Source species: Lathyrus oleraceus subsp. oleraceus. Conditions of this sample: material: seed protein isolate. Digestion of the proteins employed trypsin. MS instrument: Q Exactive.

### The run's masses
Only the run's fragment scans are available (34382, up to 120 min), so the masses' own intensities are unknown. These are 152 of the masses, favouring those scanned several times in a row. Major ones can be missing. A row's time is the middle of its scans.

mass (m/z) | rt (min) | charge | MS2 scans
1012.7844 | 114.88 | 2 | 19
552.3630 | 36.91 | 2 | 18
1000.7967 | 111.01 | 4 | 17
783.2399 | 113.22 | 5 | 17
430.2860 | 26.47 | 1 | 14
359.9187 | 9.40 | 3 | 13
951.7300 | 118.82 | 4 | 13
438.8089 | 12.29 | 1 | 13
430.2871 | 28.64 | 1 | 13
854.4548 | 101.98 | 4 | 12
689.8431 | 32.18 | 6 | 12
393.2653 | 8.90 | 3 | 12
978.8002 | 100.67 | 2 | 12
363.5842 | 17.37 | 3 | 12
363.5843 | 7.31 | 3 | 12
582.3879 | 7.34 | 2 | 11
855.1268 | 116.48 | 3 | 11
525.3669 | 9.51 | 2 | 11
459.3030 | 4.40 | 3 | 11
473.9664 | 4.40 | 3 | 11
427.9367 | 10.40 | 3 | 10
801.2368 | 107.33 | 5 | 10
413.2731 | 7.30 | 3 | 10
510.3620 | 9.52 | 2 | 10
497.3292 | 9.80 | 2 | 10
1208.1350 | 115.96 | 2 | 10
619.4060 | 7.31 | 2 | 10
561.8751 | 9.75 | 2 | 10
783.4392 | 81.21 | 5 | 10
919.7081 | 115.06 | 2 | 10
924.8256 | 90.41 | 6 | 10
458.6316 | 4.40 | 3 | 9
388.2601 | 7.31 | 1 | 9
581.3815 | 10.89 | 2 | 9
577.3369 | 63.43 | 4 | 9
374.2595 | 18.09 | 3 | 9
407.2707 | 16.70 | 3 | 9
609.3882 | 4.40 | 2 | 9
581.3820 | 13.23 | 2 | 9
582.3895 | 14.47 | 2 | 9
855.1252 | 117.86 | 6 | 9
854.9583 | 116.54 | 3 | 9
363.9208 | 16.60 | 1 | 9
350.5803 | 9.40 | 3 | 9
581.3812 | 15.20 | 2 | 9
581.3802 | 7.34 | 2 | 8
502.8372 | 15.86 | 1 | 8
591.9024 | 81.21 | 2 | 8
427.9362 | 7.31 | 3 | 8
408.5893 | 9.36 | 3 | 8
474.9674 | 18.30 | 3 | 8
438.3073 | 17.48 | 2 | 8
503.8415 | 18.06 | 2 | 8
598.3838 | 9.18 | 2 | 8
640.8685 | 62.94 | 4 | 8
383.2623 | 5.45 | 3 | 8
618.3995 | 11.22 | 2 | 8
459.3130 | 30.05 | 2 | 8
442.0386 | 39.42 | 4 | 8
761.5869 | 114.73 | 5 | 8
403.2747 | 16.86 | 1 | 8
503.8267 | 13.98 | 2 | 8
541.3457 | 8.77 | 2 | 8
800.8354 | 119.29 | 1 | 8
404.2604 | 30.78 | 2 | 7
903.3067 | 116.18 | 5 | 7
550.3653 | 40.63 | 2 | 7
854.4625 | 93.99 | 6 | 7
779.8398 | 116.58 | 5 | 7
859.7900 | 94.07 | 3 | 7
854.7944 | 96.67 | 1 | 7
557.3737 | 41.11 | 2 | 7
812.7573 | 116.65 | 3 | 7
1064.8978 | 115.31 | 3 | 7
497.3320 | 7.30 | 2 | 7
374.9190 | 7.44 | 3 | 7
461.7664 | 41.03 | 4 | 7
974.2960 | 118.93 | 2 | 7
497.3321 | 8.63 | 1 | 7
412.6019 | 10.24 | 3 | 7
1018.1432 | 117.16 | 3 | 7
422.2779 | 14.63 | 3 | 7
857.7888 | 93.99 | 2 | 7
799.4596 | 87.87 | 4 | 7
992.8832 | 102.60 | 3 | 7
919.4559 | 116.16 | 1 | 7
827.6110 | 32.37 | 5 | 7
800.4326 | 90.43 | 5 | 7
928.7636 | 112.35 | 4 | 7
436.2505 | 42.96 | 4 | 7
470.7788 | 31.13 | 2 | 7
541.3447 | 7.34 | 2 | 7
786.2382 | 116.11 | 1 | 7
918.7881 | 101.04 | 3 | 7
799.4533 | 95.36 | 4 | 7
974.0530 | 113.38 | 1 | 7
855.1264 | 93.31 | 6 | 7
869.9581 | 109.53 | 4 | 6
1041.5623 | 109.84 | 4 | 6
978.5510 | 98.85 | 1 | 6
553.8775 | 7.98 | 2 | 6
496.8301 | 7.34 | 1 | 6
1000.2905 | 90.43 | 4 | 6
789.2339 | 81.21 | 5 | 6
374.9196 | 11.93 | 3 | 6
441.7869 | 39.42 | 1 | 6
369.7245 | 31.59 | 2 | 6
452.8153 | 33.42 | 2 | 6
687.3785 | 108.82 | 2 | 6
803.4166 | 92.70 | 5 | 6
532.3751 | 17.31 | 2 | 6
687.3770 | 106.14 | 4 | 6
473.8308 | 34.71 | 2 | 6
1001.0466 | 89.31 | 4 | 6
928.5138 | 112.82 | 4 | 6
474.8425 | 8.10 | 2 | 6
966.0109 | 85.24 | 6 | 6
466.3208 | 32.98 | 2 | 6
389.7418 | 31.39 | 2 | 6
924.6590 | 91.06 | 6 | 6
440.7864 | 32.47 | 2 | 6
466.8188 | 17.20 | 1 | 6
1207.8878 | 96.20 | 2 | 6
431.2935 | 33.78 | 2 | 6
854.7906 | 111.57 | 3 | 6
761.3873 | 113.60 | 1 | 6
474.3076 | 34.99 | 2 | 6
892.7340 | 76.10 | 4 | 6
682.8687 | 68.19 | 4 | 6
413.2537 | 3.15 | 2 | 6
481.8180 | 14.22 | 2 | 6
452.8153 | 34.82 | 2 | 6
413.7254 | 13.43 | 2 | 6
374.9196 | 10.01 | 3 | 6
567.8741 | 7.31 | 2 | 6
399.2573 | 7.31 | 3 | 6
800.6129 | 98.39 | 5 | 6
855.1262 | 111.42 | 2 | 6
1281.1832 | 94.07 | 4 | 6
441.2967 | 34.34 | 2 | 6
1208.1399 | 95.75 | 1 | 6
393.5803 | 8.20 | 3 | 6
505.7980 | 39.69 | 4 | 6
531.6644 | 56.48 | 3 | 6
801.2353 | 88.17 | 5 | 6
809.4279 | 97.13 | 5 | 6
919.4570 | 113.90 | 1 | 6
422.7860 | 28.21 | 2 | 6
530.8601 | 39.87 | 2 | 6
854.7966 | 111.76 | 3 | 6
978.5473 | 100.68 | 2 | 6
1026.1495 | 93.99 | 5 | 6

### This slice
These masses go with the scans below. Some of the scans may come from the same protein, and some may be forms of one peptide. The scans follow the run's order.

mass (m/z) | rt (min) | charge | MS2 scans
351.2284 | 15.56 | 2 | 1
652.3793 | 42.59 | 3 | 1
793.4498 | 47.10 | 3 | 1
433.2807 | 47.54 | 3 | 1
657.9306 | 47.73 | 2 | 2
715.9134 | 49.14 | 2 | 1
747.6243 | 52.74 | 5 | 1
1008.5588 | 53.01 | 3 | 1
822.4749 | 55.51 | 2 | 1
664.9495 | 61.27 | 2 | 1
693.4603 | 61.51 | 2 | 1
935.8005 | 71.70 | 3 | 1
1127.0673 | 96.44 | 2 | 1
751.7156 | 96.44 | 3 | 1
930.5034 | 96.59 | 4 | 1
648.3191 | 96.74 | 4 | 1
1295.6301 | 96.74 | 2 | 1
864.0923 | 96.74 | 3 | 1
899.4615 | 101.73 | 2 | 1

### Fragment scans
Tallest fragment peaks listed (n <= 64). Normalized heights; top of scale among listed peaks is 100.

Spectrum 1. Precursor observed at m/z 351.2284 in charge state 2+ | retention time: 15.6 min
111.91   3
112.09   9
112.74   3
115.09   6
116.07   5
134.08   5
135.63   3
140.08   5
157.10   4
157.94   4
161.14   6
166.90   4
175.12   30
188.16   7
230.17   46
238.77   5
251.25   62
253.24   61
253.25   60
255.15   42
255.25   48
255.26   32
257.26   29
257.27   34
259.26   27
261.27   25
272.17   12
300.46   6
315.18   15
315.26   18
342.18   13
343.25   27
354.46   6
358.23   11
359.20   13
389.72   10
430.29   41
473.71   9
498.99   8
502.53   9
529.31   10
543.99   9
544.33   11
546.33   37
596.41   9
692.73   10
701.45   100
Labelled peaks: -
Proposed sequence: no peptide assigned

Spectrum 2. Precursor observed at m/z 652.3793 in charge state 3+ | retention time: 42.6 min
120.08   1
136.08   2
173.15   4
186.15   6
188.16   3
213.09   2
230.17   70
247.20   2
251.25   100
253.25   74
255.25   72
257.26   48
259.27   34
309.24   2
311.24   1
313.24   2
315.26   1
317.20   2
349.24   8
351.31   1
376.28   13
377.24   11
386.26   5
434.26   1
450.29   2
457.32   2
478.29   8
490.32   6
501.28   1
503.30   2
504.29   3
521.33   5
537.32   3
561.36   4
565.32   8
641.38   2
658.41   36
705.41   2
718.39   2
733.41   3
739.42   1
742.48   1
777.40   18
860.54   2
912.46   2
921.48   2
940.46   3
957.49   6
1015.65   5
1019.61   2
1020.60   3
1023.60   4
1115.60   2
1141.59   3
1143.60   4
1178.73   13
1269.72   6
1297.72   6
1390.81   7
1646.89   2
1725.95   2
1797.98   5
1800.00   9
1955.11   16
Labelled peaks: 376.28 is y1 +K[TMT6plex], 490.32 is y2 +N, 561.36 is y3 +A, 658.41 is y4 +P, 1178.73 is y6 +YK[TMT6plex], 1390.81 is y8 +PD, 739.42 is y9^2 +S, 377.24 is b1 +[TMT6plex]-F, 478.29 is b2 +T, 565.32 is b3 +S, 777.40 is b5 +PD, 940.46 is b6 +Y, 1297.72 is b7 +K[TMT6plex], 733.41 is b9^2 +PA, 641.38 is y4-NH3, 349.24 is a1, 450.29 is a2, 537.32 is a3, 912.46 is a6, 1269.72 is a7, 1955.11 is p, 120.08 is imm F, 136.08 is imm Y, 230.17 is whole tag
Proposed sequence: [TMT6plex]-FTSPDYK[TMT6plex]PANK[TMT6plex] (prob. 99%)
From: NADPH-dependent aldehyde reductase 1 (KIW84_030484, A0A9D4XPH4)

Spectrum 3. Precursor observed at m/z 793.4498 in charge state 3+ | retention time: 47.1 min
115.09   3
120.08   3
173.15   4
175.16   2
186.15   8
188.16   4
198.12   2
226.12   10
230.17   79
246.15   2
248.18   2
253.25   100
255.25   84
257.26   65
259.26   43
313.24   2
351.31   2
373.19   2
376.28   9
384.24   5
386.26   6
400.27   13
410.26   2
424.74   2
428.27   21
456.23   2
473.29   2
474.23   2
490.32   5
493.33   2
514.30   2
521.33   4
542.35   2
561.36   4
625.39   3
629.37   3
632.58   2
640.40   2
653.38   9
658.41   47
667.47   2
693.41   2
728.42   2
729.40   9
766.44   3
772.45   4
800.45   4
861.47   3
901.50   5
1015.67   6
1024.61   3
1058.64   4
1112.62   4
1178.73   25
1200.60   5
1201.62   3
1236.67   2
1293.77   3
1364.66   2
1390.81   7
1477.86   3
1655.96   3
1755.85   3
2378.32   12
Relative to scan 2, this peptide measures about 423.21 Da heavier. The peaks in common include scan 2's y1, y2, y3, y4, y6 and y8. Shifted by that mass: scan 2's b1 to 800.45 (b5 here), b2 to 901.50 (b6 here), b5 to 1200.60 (b9 here).
Labelled peaks: 376.28 is y1 +K[TMT6plex], 490.32 is y2 +N, 561.36 is y3 +A, 658.41 is y4 +P, 1015.67 is y5 +K[TMT6plex], 1178.73 is y6 +Y, 1390.81 is y8 +PD, 428.27 is b2 +[TMT6plex]-PT, 653.38 is b4 +PQ, 800.45 is b5 +F, 901.50 is b6 +T, 1200.60 is b9 +SPD, 473.29 is y2-NH3, 640.40 is y4-H2O, 410.26 is b2-H2O, 400.27 is a2, 625.39 is a4, 772.45 is a5, 2378.32 is p, 373.19 is internal-PQF, 474.23 is internal-TPQF, 120.08 is imm F, 230.17 is whole tag
Proposed sequence: [TMT6plex]-PTPQFTSPDYK[TMT6plex]PANK[TMT6plex] (prob. 99%)
From: NADPH-dependent aldehyde reductase 1 (KIW84_030484, A0A9D4XPH4)

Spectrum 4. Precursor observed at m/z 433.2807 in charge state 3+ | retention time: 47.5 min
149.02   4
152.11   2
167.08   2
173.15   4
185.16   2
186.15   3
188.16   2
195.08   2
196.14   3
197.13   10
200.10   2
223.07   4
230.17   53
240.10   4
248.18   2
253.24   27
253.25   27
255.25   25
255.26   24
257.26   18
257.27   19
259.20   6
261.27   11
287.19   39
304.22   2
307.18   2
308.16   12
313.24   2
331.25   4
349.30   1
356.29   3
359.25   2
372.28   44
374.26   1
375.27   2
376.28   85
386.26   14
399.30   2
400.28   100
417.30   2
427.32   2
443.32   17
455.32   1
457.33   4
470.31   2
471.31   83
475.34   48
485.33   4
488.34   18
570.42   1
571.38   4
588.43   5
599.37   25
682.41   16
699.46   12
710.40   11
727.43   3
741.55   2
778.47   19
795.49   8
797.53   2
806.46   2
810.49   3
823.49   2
Labelled peaks: 376.28 is y1 +K[TMT6plex], 475.34 is y2 +V, 588.43 is y3 +L, 699.46 is y4 +Q[Ammonia-loss], 287.19 is b1 +[TMT6plex]-G, 400.28 is b2 +L, 471.31 is b3 +A, 599.37 is b4 +Q, 710.40 is b5 +Q[Ammonia-loss], 823.49 is b6 +L, 359.25 is y1-NH3, 457.33 is y2-H2O, 570.42 is y3-H2O, 810.49 is y5-NH3, 806.46 is b6-NH3, 259.20 is a1, 372.28 is a2, 443.32 is a3, 571.38 is a4, 682.41 is a5, 795.49 is a6, 200.10 is internal-AQ, 240.10 is internal-QQ[Ammonia-loss], 230.17 is whole tag
Proposed sequence: [TMT6plex]-GLAQQ[Ammonia-loss]LVK[TMT6plex] (prob. 75%)
From: NADPH-dependent aldehyde reductase 1 (KIW84_040221, A0A9D4X4R2), if the peptide is right

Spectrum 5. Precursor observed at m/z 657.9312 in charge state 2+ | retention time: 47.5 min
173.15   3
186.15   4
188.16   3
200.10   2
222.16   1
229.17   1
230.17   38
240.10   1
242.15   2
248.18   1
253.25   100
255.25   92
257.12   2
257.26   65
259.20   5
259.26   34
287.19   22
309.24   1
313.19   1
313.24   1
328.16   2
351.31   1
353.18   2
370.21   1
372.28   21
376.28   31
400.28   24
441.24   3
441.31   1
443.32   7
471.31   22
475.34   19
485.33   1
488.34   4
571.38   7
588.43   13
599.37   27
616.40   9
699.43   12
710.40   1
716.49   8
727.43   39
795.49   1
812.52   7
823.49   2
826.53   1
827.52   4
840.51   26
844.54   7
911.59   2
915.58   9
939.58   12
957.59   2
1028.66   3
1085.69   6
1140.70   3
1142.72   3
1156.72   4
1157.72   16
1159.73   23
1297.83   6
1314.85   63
Labelled peaks: 376.28 is y1 +K[TMT6plex], 475.34 is y2 +V, 588.43 is y3 +L, 716.49 is y4 +Q, 844.54 is y5 +Q, 915.58 is y6 +A, 1028.66 is y7 +L, 287.19 is b1 +[TMT6plex]-G, 400.28 is b2 +L, 471.31 is b3 +A, 599.37 is b4 +Q, 727.43 is b5 +Q, 840.51 is b6 +L, 939.58 is b7 +V, 827.52 is y5-NH3, 710.40 is b5-NH3, 823.49 is b6-NH3, 259.20 is a1, 372.28 is a2, 443.32 is a3, 571.38 is a4, 699.43 is a5, 812.52 is a6, 911.59 is a7, 1314.85 is p, 313.19 is internal-LAQ, 328.16 is internal-AQQ, 370.21 is internal-QQL, 441.24 is internal-LAQQ, 230.17 is whole tag
Proposed sequence: [TMT6plex]-GLAQQLVK[TMT6plex] (prob. 99%)
From: NADPH-dependent aldehyde reductase 1 (KIW84_040221, A0A9D4X4R2)

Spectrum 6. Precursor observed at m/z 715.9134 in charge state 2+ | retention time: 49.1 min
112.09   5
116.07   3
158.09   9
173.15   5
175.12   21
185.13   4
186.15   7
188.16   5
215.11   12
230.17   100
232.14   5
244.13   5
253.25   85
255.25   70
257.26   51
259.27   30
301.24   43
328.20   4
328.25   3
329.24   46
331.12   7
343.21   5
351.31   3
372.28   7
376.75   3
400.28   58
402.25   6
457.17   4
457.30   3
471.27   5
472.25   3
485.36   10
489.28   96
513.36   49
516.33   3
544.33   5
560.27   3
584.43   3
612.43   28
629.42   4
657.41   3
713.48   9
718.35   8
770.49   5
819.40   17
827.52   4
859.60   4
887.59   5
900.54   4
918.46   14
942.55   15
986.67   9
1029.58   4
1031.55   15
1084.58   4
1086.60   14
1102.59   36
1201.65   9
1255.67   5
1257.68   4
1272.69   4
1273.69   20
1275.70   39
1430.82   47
Labelled peaks: 175.12 is y1 +R, 232.14 is y2 +G, 402.25 is y4 +GI, 489.28 is y5 +S, 718.35 is y8 +GGD, 819.40 is y9 +T, 918.46 is y10 +V, 1031.55 is y11 +L, 1102.59 is y12 +A, 329.24 is b1 +[TMT6plex]-V, 400.28 is b2 +A, 513.36 is b3 +L, 612.43 is b4 +V, 713.48 is b5 +T, 770.49 is b6 +G, 827.52 is b7 +G, 942.55 is b8 +D, 1029.58 is b9 +S, 1086.60 is b10 +G, 158.09 is y1-NH3, 215.11 is y2-NH3, 328.20 is y3-NH3, 471.27 is y5-H2O, 472.25 is y5-NH3, 1084.58 is y12-H2O, 301.24 is a1, 372.28 is a2, 485.36 is a3, 584.43 is a4, 1430.82 is p, 185.13 is internal-AL, 331.12 is internal-TGGD, 112.09 is imm R-NH3, 230.17 is whole tag
Proposed sequence: [TMT6plex]-VALVTGGDSGIGR (prob. 99%)
From: NADPH-dependent aldehyde reductase 1 (KIW84_040221, A0A9D4X4R2)

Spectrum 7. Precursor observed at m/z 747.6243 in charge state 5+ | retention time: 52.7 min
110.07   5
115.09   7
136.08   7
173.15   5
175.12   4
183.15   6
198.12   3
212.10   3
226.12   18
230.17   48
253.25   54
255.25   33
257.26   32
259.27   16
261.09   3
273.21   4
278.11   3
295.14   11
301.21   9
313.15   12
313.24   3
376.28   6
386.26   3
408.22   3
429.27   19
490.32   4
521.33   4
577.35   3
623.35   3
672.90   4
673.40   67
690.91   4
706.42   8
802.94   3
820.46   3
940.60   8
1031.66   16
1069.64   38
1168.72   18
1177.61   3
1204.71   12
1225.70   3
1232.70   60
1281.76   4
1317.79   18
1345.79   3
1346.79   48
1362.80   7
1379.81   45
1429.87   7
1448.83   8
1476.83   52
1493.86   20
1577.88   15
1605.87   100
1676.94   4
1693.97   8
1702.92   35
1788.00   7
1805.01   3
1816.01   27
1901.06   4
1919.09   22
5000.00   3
Labelled peaks: 376.28 is y1 +K[TMT6plex], 490.32 is y2 +N, 577.35 is y3 +S, 1031.66 is y5 +K[TMT6plex]P, 1168.72 is y6 +H, 1379.81 is y8 +PN, 1493.86 is y9 +N, 1693.97 is y11 +SI, 1919.09 is y13 +PQ, 301.21 is b1 +[TMT6plex]-A, 429.27 is b2 +Q, 940.60 is b5 +PGK[TMT6plex], 1069.64 is b6 +E, 1232.70 is b7 +Y, 1345.79 is b8 +L, 673.40 is b8^2, 1476.83 is b9 +M, 1605.87 is b10 +E, 1702.92 is b11 +P, 1816.01 is b12 +L, 1362.80 is y8-NH3, 1676.94 is y11-NH3, 1805.01 is y12-NH3, 273.21 is a1, 1204.71 is a7, 1317.79 is a8, 1448.83 is a9, 1577.88 is a10, 1788.00 is a12, 198.12 is internal-QP-CO, 212.10 is internal-NP, 226.12 is internal-QP, 261.09 is internal-ME, 295.14 is internal-PQS-H2O, 313.15 is internal-PQS, 706.42 is internal-PNHK[TMT6plex], 110.07 is imm H, 136.08 is imm Y, 230.17 is whole tag
Proposed sequence: [TMT6plex]-AQPGK[TMT6plex]EYLMEPLPQSINPNHK[TMT6plex]PSNK[TMT6plex] (prob. 99%)
From: NADPH-dependent aldehyde reductase 1 (KIW84_040221, A0A9D4X4R2)

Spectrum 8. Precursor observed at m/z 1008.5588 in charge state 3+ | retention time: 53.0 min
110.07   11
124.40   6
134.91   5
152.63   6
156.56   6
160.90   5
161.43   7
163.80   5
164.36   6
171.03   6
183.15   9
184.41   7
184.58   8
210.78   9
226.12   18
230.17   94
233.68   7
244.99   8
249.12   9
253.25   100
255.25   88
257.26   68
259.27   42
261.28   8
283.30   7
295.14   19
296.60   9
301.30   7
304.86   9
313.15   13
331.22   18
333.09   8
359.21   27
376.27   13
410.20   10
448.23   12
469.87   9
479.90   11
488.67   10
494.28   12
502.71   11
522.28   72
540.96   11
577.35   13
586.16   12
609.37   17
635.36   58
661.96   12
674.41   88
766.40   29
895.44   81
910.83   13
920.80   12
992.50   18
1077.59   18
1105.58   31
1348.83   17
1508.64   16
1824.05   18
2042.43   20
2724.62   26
Relative to scan 7, this peptide measures about 710.43 Da lighter. The peaks in common include that scan's y1 and y3. Moved by the same mass: scan 7's b6 to 359.21 (b1 here), b7 to 522.28 (b2 here), b8 to 635.36 (b3 here), b9 to 766.40 (b4 here), b10 to 895.44 (b5 here).
Labelled peaks: 376.27 is y1 +K[TMT6plex], 577.35 is y3 +SN, 674.41 is y4 +P, 359.21 is b1 +[TMT6plex]-E, 522.28 is b2 +Y, 635.36 is b3 +L, 766.40 is b4 +M, 895.44 is b5 +E, 992.50 is b6 +P, 1105.58 is b7 +L, 331.22 is a1, 494.28 is a2, 1077.59 is a7, 295.14 is internal-PQS-H2O, 313.15 is internal-PQS, 110.07 is imm H, 230.17 is whole tag
Proposed sequence: [TMT6plex]-EYLMEPLPQSINPNHK[TMT6plex]PSNK[TMT6plex] (prob. 99%)
From: NADPH-dependent aldehyde reductase 1 (KIW84_040221, A0A9D4X4R2)

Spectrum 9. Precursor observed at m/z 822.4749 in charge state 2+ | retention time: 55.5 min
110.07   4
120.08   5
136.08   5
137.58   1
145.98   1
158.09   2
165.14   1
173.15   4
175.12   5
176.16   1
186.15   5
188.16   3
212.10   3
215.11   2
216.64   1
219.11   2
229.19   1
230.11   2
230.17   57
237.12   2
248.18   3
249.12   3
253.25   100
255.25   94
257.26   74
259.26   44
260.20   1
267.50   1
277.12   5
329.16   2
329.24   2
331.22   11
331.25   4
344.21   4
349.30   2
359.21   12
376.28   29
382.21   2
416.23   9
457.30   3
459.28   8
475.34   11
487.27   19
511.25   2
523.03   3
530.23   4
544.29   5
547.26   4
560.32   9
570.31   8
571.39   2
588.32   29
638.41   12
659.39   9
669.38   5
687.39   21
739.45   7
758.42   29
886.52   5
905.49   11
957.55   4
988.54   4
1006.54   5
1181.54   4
Labelled peaks: 376.28 is y1 +K[TMT6plex], 475.34 is y2 +V, 638.41 is y3 +Y, 739.45 is y4 +T, 886.52 is y5 +F, 957.55 is y6 +A, 359.21 is b1 +[TMT6plex]-E, 416.23 is b2 +G, 487.27 is b3 +A, 588.32 is b4 +T, 687.39 is b5 +V, 758.42 is b6 +A, 905.49 is b7 +F, 1006.54 is b8 +T, 570.31 is b4-H2O, 669.38 is b5-H2O, 988.54 is b8-H2O, 331.22 is a1, 459.28 is a3, 560.32 is a4, 659.39 is a5, 212.10 is internal-GAT-H2O, 230.11 is internal-GAT, 511.25 is internal-FTYV, 120.08 is imm F, 136.08 is imm Y, 230.17 is whole tag
Proposed sequence: [TMT6plex]-EGATVAFTYVK[TMT6plex] (prob. 99%)
From: NADPH-dependent aldehyde reductase 1 (KIW84_040221, A0A9D4X4R2)

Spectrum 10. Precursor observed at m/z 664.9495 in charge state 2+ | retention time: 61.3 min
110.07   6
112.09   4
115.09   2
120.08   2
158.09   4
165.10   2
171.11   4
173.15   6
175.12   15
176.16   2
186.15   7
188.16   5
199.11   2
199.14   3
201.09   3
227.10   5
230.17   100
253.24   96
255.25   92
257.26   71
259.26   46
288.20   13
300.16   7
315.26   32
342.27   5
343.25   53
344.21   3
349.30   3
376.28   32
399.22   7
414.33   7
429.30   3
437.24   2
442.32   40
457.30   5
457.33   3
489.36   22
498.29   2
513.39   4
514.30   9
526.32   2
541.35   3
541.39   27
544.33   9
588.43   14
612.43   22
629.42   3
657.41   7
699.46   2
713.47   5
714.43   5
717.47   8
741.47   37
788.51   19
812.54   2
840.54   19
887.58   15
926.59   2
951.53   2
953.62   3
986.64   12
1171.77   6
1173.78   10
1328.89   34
Labelled peaks: 376.28 is y1 +K[TMT6plex], 489.36 is y2 +I, 588.43 is y3 +V, 717.47 is y4 +E, 788.51 is y5 +A, 887.58 is y6 +V, 986.64 is y7 +V, 343.25 is b1 +[TMT6plex]-I, 442.32 is b2 +V, 541.39 is b3 +V, 612.43 is b4 +A, 741.47 is b5 +E, 840.54 is b6 +V, 953.62 is b7 +I, 699.46 is y4-H2O, 315.26 is a1, 414.33 is a2, 513.39 is a3, 713.47 is a5, 812.54 is a6, 1328.89 is p, 300.16 is internal-VAE, 399.22 is internal-VVAE, 230.17 is whole tag
Proposed sequence: [TMT6plex]-IVVAEVIK[TMT6plex] (prob. 99%)
From: NADPH-dependent aldehyde reductase 1 (KIW84_030484, A0A9D4XPH4)

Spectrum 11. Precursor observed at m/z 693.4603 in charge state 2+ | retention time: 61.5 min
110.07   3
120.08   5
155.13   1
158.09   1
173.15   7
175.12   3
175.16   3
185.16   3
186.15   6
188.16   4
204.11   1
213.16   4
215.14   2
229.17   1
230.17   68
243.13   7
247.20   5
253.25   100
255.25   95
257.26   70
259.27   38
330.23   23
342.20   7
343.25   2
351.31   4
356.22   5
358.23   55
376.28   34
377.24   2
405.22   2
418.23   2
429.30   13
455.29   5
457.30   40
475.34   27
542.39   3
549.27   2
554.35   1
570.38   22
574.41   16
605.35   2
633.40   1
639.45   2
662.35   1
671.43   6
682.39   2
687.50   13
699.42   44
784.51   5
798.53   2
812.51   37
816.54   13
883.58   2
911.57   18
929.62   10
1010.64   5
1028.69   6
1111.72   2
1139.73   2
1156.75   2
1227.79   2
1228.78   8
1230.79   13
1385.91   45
Labelled peaks: 376.28 is y1 +K[TMT6plex], 475.34 is y2 +V, 574.41 is y3 +V, 687.50 is y4 +L, 816.54 is y5 +E, 929.62 is y6 +I, 1028.69 is y7 +V, 358.23 is b1 +[TMT6plex]-Q, 457.30 is b2 +V, 570.38 is b3 +I, 699.42 is b4 +E, 812.51 is b5 +L, 911.57 is b6 +V, 1010.64 is b7 +V, 798.53 is y5-H2O, 682.39 is b4-NH3, 330.23 is a1, 429.30 is a2, 542.39 is a3, 671.43 is a4, 784.51 is a5, 883.58 is a6, 1385.91 is p, 185.16 is internal-VI-CO, 213.16 is internal-VI, 215.14 is internal-IE-CO, 243.13 is internal-IE, 342.20 is internal-VIE, 356.22 is internal-IEL, 455.29 is internal-VIEL, 230.17 is whole tag
Proposed sequence: [TMT6plex]-QVIELVVK[TMT6plex] (prob. 99%)
From: NADPH-dependent aldehyde reductase 1 (KIW84_040221, A0A9D4X4R2)

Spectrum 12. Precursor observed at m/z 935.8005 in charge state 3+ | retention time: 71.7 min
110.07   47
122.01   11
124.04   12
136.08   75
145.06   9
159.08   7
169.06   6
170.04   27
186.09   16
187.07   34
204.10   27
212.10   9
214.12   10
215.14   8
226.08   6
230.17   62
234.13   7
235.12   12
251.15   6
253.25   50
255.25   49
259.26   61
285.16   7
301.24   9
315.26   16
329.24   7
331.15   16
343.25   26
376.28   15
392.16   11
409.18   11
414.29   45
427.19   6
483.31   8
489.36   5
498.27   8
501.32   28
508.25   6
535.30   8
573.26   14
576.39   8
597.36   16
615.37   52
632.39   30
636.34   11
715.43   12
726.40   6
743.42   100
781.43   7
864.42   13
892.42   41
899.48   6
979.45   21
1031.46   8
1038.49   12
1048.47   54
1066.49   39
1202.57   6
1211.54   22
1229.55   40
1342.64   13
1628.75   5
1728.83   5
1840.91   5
Labelled peaks: 204.10 is y2 +NA, 343.25 is b1 +[+229.1629]-L, 414.29 is b2 +A, 501.32 is b3 +S, 615.37 is b4 +N, 743.42 is b5 +Q, 892.42 is b6 +C[+45.9877], 979.45 is b7 +S, 1066.49 is b8 +S, 1229.55 is b9 +Y, 1342.64 is b10 +I, 1628.75 is b13 +TGQ, 1840.91 is b15 +VL, 186.09 is y2-H2O, 187.07 is y2-NH3, 285.16 is y3-H2O, 483.31 is b3-H2O, 597.36 is b4-H2O, 726.40 is b5-NH3, 1048.47 is b8-H2O, 1211.54 is b9-H2O, 315.26 is a1, 715.43 is a5, 864.42 is a6, 1038.49 is a8, 159.08 is internal-AS, 212.10 is internal-PN, 214.12 is internal-VN, 215.14 is internal-IT, 235.12 is internal-HP, 251.15 is internal-LH, 427.19 is internal-PNGGT, 110.07 is imm H, 136.08 is imm Y, 230.17 is whole tag
Proposed sequence: [+229.1629]-LASNQC[+45.9877]SSYITGQVLHPNGGTVVNA (prob. 90%)
From: NADPH-dependent aldehyde reductase 1 (KIW84_030484, A0A9D4XPH4)

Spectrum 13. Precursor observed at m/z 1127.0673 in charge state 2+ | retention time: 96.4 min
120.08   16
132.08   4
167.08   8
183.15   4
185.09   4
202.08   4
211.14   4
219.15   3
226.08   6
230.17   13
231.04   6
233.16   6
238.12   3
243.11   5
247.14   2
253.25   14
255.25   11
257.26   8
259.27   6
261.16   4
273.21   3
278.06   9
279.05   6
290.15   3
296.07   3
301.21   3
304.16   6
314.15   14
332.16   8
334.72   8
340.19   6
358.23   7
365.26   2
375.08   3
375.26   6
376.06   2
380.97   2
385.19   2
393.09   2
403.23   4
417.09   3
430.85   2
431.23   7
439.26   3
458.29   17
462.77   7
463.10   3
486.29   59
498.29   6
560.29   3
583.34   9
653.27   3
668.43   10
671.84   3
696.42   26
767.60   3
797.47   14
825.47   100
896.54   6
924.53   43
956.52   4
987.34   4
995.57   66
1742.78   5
Labelled peaks: 296.07 is y2 +QC[+45.9877], 301.21 is b1 +[+229.1629]-A, 358.23 is b2 +G, 486.29 is b3 +Q, 583.34 is b4 +P, 696.42 is b5 +I, 825.47 is b6 +E, 924.53 is b7 +V, 995.57 is b8 +A, 278.06 is y2-H2O, 279.05 is y2-NH3, 393.09 is y3-NH3, 273.21 is a1, 458.29 is a3, 668.43 is a5, 797.47 is a6, 896.54 is a7, 167.08 is internal-PS-H2O, 183.15 is internal-PI-CO, 185.09 is internal-PS, 202.08 is internal-SN, 211.14 is internal-PI, 219.15 is internal-FV-CO, 233.16 is internal-FL-CO, 243.11 is internal-NQ, 247.14 is internal-FV, 261.16 is internal-FL, 314.15 is internal-PSF-H2O, 332.16 is internal-PSF, 340.19 is internal-PIE, 431.23 is internal-PSFV, 439.26 is internal-PIEV, 120.08 is imm F, 230.17 is whole tag
Proposed sequence: [+229.1629]-AGQPIEVAPSFVFLASNQC[+45.9877] (prob. 90%)
From: NADPH-dependent aldehyde reductase 1 (KIW84_030484, A0A9D4XPH4)

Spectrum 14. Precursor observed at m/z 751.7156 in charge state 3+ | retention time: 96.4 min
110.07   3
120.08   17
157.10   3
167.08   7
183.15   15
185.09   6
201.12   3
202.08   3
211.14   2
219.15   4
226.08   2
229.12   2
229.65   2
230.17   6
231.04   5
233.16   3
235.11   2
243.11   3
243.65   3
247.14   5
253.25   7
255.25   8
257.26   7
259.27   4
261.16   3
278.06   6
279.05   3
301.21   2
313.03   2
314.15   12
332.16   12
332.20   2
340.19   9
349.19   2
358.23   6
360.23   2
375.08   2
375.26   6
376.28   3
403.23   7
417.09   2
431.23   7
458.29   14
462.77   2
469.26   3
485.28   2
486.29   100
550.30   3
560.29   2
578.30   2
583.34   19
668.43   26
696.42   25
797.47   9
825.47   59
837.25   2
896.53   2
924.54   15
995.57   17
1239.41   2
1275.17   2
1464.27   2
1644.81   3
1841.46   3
The same neutral mass as scan 13, in a different charge state and at about the same time. Recurring here: scan 13's b1, b2, b3, b4, b5, b6, b7 and b8.
Labelled peaks: 301.21 is b1 +[+229.1629]-A, 358.23 is b2 +G, 486.29 is b3 +Q, 583.34 is b4 +P, 696.42 is b5 +I, 825.47 is b6 +E, 924.54 is b7 +V, 995.57 is b8 +A, 278.06 is y2-H2O, 279.05 is y2-NH3, 469.26 is b3-NH3, 458.29 is a3, 668.43 is a5, 797.47 is a6, 157.10 is internal-PS-CO, 167.08 is internal-PS-H2O, 183.15 is internal-PI-CO, 185.09 is internal-PS, 201.12 is internal-EV-CO, 202.08 is internal-SN, 211.14 is internal-PI, 219.15 is internal-FV-CO, 229.12 is internal-EV, 233.16 is internal-FL-CO, 235.11 is internal-SF, 243.11 is internal-NQ, 247.14 is internal-FV, 261.16 is internal-FL, 314.15 is internal-PSF-H2O, 332.16 is internal-PSF, 332.20 is internal-FLA, 340.19 is internal-PIE, 360.23 is internal-VFL, 431.23 is internal-PSFV, 578.30 is internal-PSFVF, 120.08 is imm F, 230.17 is whole tag
Proposed sequence: [+229.1629]-AGQPIEVAPSFVFLASNQC[+45.9877] (prob. 90%)
From: NADPH-dependent aldehyde reductase 1 (KIW84_030484, A0A9D4XPH4)

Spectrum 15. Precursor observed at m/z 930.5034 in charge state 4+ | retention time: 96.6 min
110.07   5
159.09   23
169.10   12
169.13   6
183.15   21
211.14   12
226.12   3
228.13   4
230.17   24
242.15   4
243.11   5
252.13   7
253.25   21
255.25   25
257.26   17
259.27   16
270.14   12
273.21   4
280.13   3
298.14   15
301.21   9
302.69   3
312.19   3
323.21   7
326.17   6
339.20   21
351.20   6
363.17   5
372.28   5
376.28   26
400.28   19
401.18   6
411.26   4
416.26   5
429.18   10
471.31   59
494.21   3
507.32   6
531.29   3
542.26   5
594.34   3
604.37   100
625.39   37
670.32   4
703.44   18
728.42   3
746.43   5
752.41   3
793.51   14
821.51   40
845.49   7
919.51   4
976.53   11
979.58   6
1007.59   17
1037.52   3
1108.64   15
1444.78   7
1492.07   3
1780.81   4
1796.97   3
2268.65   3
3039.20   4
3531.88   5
Labelled peaks: 376.28 is y1 +K[TMT6plex], 507.32 is y2 +M, 604.37 is y3 +P, 302.69 is y3^2, 703.44 is y4 +V, 919.51 is y6 +SE, 976.53 is y7 +G, 301.21 is b1 +[TMT6plex]-A, 400.28 is b2 +V, 471.31 is b3 +A, 625.39 is b5 +PG, 821.51 is b7 +PV, 1007.59 is b8 +W, 1108.64 is b9 +T, 273.21 is a1, 372.28 is a2, 793.51 is a7, 169.10 is internal-AP, 183.15 is internal-PI-CO, 211.14 is internal-PI, 226.12 is internal-QP, 228.13 is internal-NL, 242.15 is internal-IQ, 243.11 is internal-QN, 252.13 is internal-PGP, 270.14 is internal-PAT, 280.13 is internal-PAE-H2O, 298.14 is internal-PAE, 312.19 is internal-TPI, 326.17 is internal-EVP, 339.20 is internal-PIQ, 351.20 is internal-PGPV, 401.18 is internal-PATM, 429.18 is internal-MPAE, 542.26 is internal-PAEMI, 670.32 is internal-PAEMIQ, 159.09 is imm W, 230.17 is whole tag
Proposed sequence: [TMT6plex]-AVAPGPVWTPIQPATMPAEMIQNLGSEVPMK[TMT6plex] (prob. 90%)
From: NADPH-dependent aldehyde reductase 1 (KIW84_040221, A0A9D4X4R2)

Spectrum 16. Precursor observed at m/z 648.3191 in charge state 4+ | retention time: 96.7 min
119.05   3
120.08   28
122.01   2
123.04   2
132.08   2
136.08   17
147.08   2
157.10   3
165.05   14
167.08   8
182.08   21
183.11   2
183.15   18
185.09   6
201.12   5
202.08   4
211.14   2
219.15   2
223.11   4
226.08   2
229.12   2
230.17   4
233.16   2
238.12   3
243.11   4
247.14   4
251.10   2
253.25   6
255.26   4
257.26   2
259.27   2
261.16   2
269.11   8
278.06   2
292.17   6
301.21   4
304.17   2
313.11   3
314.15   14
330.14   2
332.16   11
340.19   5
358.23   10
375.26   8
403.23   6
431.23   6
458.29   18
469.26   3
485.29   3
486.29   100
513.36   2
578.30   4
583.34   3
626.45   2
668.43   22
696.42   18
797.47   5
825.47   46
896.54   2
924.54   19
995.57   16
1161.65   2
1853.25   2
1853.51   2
Relative to scan 14, this peptide measures about 337.12 Da heavier. Shared peaks include that scan's b1, b2, b3, b4, b5, b6, b7 and b8.
Labelled peaks: 182.08 is y1 +Y, 269.11 is y2 +S, 301.21 is b1 +[+229.1629]-A, 358.23 is b2 +G, 486.29 is b3 +Q, 583.34 is b4 +P, 696.42 is b5 +I, 825.47 is b6 +E, 924.54 is b7 +V, 995.57 is b8 +A, 251.10 is y2-H2O, 469.26 is b3-NH3, 1161.65 is b10-H2O, 458.29 is a3, 668.43 is a5, 797.47 is a6, 896.54 is a7, 157.10 is internal-PS-CO, 167.08 is internal-PS-H2O, 183.15 is internal-PI-CO, 185.09 is internal-PS, 201.12 is internal-EV-CO, 202.08 is internal-SN, 211.14 is internal-PI, 219.15 is internal-FV-CO, 229.12 is internal-EV, 233.16 is internal-FL-CO, 243.11 is internal-NQ, 247.14 is internal-FV, 261.16 is internal-FL, 278.06 is internal-QC[+45.9877], 314.15 is internal-PSF-H2O, 330.14 is internal-SNQ, 332.16 is internal-PSF, 340.19 is internal-PIE, 431.23 is internal-PSFV, 578.30 is internal-PSFVF, 120.08 is imm F, 136.08 is imm Y, 230.17 is whole tag
Proposed sequence: [+229.1629]-AGQPIEVAPSFVFLASNQC[+45.9877]SSY (prob. 90%)
From: NADPH-dependent aldehyde reductase 1 (KIW84_030484, A0A9D4XPH4)

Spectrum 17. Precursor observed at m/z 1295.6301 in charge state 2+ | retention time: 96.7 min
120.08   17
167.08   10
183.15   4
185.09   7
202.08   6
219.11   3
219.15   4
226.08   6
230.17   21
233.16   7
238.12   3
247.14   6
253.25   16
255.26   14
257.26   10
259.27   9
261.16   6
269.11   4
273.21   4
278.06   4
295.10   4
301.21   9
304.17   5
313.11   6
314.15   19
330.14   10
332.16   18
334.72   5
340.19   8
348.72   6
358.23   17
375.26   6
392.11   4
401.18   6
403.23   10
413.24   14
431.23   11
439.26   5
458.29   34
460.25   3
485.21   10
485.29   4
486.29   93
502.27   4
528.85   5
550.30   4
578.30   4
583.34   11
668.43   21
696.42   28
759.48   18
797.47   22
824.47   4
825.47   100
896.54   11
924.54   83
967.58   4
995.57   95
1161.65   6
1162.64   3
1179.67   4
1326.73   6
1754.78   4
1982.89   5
The same neutral mass as scan 16, in a different charge state and at about the same time. Shared peaks include that scan's b2, b3, b4, b5, b6, b7, b8 and y2.
Labelled peaks: 269.11 is y2 +SY, 301.21 is b1 +[+229.1629]-A, 358.23 is b2 +G, 486.29 is b3 +Q, 583.34 is b4 +P, 696.42 is b5 +I, 825.47 is b6 +E, 924.54 is b7 +V, 995.57 is b8 +A, 1179.67 is b10 +PS, 1326.73 is b11 +F, 1161.65 is b10-H2O, 1162.64 is b10-NH3, 273.21 is a1, 458.29 is a3, 668.43 is a5, 797.47 is a6, 896.54 is a7, 967.58 is a8, 167.08 is internal-PS-H2O, 185.09 is internal-PS, 202.08 is internal-SN, 219.15 is internal-FV-CO, 233.16 is internal-FL-CO, 247.14 is internal-FV, 261.16 is internal-FL, 278.06 is internal-QC[+45.9877], 314.15 is internal-PSF-H2O, 330.14 is internal-SNQ, 332.16 is internal-PSF, 340.19 is internal-PIE, 392.11 is internal-NQC[+45.9877], 401.18 is internal-ASNQ, 413.24 is internal-IEVA, 431.23 is internal-PSFV, 439.26 is internal-PIEV, 578.30 is internal-PSFVF, 120.08 is imm F, 230.17 is whole tag
Proposed sequence: [+229.1629]-AGQPIEVAPSFVFLASNQC[+45.9877]SSY (prob. 90%)
From: NADPH-dependent aldehyde reductase 1 (KIW84_030484, A0A9D4XPH4)

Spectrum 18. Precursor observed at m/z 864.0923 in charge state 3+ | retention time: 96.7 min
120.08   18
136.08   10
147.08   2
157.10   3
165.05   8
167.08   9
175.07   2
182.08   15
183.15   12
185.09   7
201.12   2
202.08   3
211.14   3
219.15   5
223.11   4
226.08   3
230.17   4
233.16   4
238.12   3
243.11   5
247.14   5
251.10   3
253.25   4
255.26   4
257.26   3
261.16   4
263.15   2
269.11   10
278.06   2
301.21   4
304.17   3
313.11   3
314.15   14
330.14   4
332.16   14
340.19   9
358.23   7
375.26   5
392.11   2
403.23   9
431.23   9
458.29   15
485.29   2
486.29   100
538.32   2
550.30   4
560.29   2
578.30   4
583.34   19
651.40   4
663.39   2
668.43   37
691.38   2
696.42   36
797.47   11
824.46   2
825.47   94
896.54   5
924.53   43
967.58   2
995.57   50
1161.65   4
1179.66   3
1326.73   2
Same neutral mass as scan 16, in a different charge state and at about the same time. The peaks in common include that scan's b3, b4, b5, b6, b7, b8, y1 and y2.
Labelled peaks: 182.08 is y1 +Y, 269.11 is y2 +S, 301.21 is b1 +[+229.1629]-A, 358.23 is b2 +G, 486.29 is b3 +Q, 583.34 is b4 +P, 696.42 is b5 +I, 825.47 is b6 +E, 924.53 is b7 +V, 995.57 is b8 +A, 1179.66 is b10 +PS, 1326.73 is b11 +F, 251.10 is y2-H2O, 1161.65 is b10-H2O, 458.29 is a3, 668.43 is a5, 797.47 is a6, 896.54 is a7, 967.58 is a8, 147.08 is internal-SS-CO, 157.10 is internal-PS-CO, 167.08 is internal-PS-H2O, 175.07 is internal-SS, 183.15 is internal-PI-CO, 185.09 is internal-PS, 202.08 is internal-SN, 211.14 is internal-PI, 219.15 is internal-FV-CO, 233.16 is internal-FL-CO, 243.11 is internal-NQ, 247.14 is internal-FV, 261.16 is internal-FL, 278.06 is internal-QC[+45.9877], 314.15 is internal-PSF-H2O, 330.14 is internal-SNQ, 332.16 is internal-PSF, 340.19 is internal-PIE, 392.11 is internal-NQC[+45.9877], 431.23 is internal-PSFV, 578.30 is internal-PSFVF, 691.38 is internal-PSFVFL, 120.08 is imm F, 136.08 is imm Y, 230.17 is whole tag
Proposed sequence: [+229.1629]-AGQPIEVAPSFVFLASNQC[+45.9877]SSY (prob. 90%)
From: NADPH-dependent aldehyde reductase 1 (KIW84_030484, A0A9D4XPH4)

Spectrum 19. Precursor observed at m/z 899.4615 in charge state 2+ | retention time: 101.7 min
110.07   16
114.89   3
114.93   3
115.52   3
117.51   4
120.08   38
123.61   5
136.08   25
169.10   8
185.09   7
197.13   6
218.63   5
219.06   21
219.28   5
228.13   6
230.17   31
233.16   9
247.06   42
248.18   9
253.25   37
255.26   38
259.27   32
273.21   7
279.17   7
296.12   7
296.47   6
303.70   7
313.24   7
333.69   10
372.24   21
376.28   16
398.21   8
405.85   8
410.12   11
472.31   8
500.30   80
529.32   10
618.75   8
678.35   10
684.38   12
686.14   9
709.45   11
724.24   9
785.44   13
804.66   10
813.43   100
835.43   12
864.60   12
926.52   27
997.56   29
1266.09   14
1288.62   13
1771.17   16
Labelled peaks: 279.17 is y2 +FL, 372.24 is b2 +[+229.1629]-AA, 500.30 is b3 +Q, 684.38 is b5 +PS, 813.43 is b6 +E, 926.52 is b7 +I, 997.56 is b8 +A, 273.21 is a1, 472.31 is a3, 169.10 is internal-AP, 185.09 is internal-PS, 219.06 is internal-PC[+45.9877]-CO, 247.06 is internal-PC[+45.9877], 410.12 is internal-PC[+45.9877]Y, 120.08 is imm F, 136.08 is imm Y, 230.17 is whole tag
Proposed sequence: [+229.1629]-AAQPSEIAPC[+45.9877]YLFL (prob. 75%)
From: NADPH-dependent aldehyde reductase 1 (KIW84_040221, A0A9D4X4R2), if the peptide is right

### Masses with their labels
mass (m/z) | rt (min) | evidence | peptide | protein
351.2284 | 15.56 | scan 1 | unknown | -
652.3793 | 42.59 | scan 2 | [TMT6plex]-FTSPDYK[TMT6plex]PANK[TMT6plex] | NADPH-dependent aldehyde reductase 1 (A0A9D4XPH4)
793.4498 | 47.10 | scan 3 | [TMT6plex]-PTPQFTSPDYK[TMT6plex]PANK[TMT6plex] | NADPH-dependent aldehyde reductase 1 (A0A9D4XPH4)
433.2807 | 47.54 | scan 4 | [TMT6plex]-GLAQQ[Ammonia-loss]LVK[TMT6plex] (uncertain) | NADPH-dependent aldehyde reductase 1 (A0A9D4X4R2), if the peptide is right
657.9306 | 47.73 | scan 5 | [TMT6plex]-GLAQQLVK[TMT6plex] | NADPH-dependent aldehyde reductase 1 (A0A9D4X4R2)
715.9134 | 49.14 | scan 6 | [TMT6plex]-VALVTGGDSGIGR | NADPH-dependent aldehyde reductase 1 (A0A9D4X4R2)
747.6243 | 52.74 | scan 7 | [TMT6plex]-AQPGK[TMT6plex]EYLMEPLPQSINPNHK[TMT6plex]PSNK[TMT6plex] | NADPH-dependent aldehyde reductase 1 (A0A9D4X4R2)
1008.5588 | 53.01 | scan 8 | [TMT6plex]-EYLMEPLPQSINPNHK[TMT6plex]PSNK[TMT6plex] | NADPH-dependent aldehyde reductase 1 (A0A9D4X4R2)
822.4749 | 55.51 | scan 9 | [TMT6plex]-EGATVAFTYVK[TMT6plex] | NADPH-dependent aldehyde reductase 1 (A0A9D4X4R2)
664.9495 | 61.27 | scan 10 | [TMT6plex]-IVVAEVIK[TMT6plex] | NADPH-dependent aldehyde reductase 1 (A0A9D4XPH4)
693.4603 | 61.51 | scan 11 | [TMT6plex]-QVIELVVK[TMT6plex] | NADPH-dependent aldehyde reductase 1 (A0A9D4X4R2)
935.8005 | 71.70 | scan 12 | [+229.1629]-LASNQC[+45.9877]SSYITGQVLHPNGGTVVNA | NADPH-dependent aldehyde reductase 1 (A0A9D4XPH4)
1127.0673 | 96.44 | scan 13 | [+229.1629]-AGQPIEVAPSFVFLASNQC[+45.9877] | NADPH-dependent aldehyde reductase 1 (A0A9D4XPH4)
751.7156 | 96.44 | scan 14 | [+229.1629]-AGQPIEVAPSFVFLASNQC[+45.9877] | NADPH-dependent aldehyde reductase 1 (A0A9D4XPH4)
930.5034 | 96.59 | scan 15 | [TMT6plex]-AVAPGPVWTPIQPATMPAEMIQNLGSEVPMK[TMT6plex] | NADPH-dependent aldehyde reductase 1 (A0A9D4X4R2)
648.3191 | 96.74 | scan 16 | [+229.1629]-AGQPIEVAPSFVFLASNQC[+45.9877]SSY | NADPH-dependent aldehyde reductase 1 (A0A9D4XPH4)
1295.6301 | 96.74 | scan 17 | [+229.1629]-AGQPIEVAPSFVFLASNQC[+45.9877]SSY | NADPH-dependent aldehyde reductase 1 (A0A9D4XPH4)
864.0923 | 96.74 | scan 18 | [+229.1629]-AGQPIEVAPSFVFLASNQC[+45.9877]SSY | NADPH-dependent aldehyde reductase 1 (A0A9D4XPH4)
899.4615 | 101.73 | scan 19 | [+229.1629]-AAQPSEIAPC[+45.9877]YLFL (uncertain) | NADPH-dependent aldehyde reductase 1 (A0A9D4X4R2), if the peptide is right

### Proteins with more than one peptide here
- Scans 2, 3, 10, 12, 13, 14, 16, 17 and 18: 6 peptides of NADPH-dependent aldehyde reductase 1 (KIW84_030484, A0A9D4XPH4). These scans cover residues 25-39, 115-122 and 256-293 of its 293 residues.
- Scans 5, 6, 7, 8, 9, 11 and 15: 7 peptides of NADPH-dependent aldehyde reductase 1 (KIW84_040221, A0A9D4X4R2). These scans cover residues 15-39, 44-56, 65-75, 115-122, 210-217 and 224-254 of its 293 residues. Scans 4 and 19 may belong here too.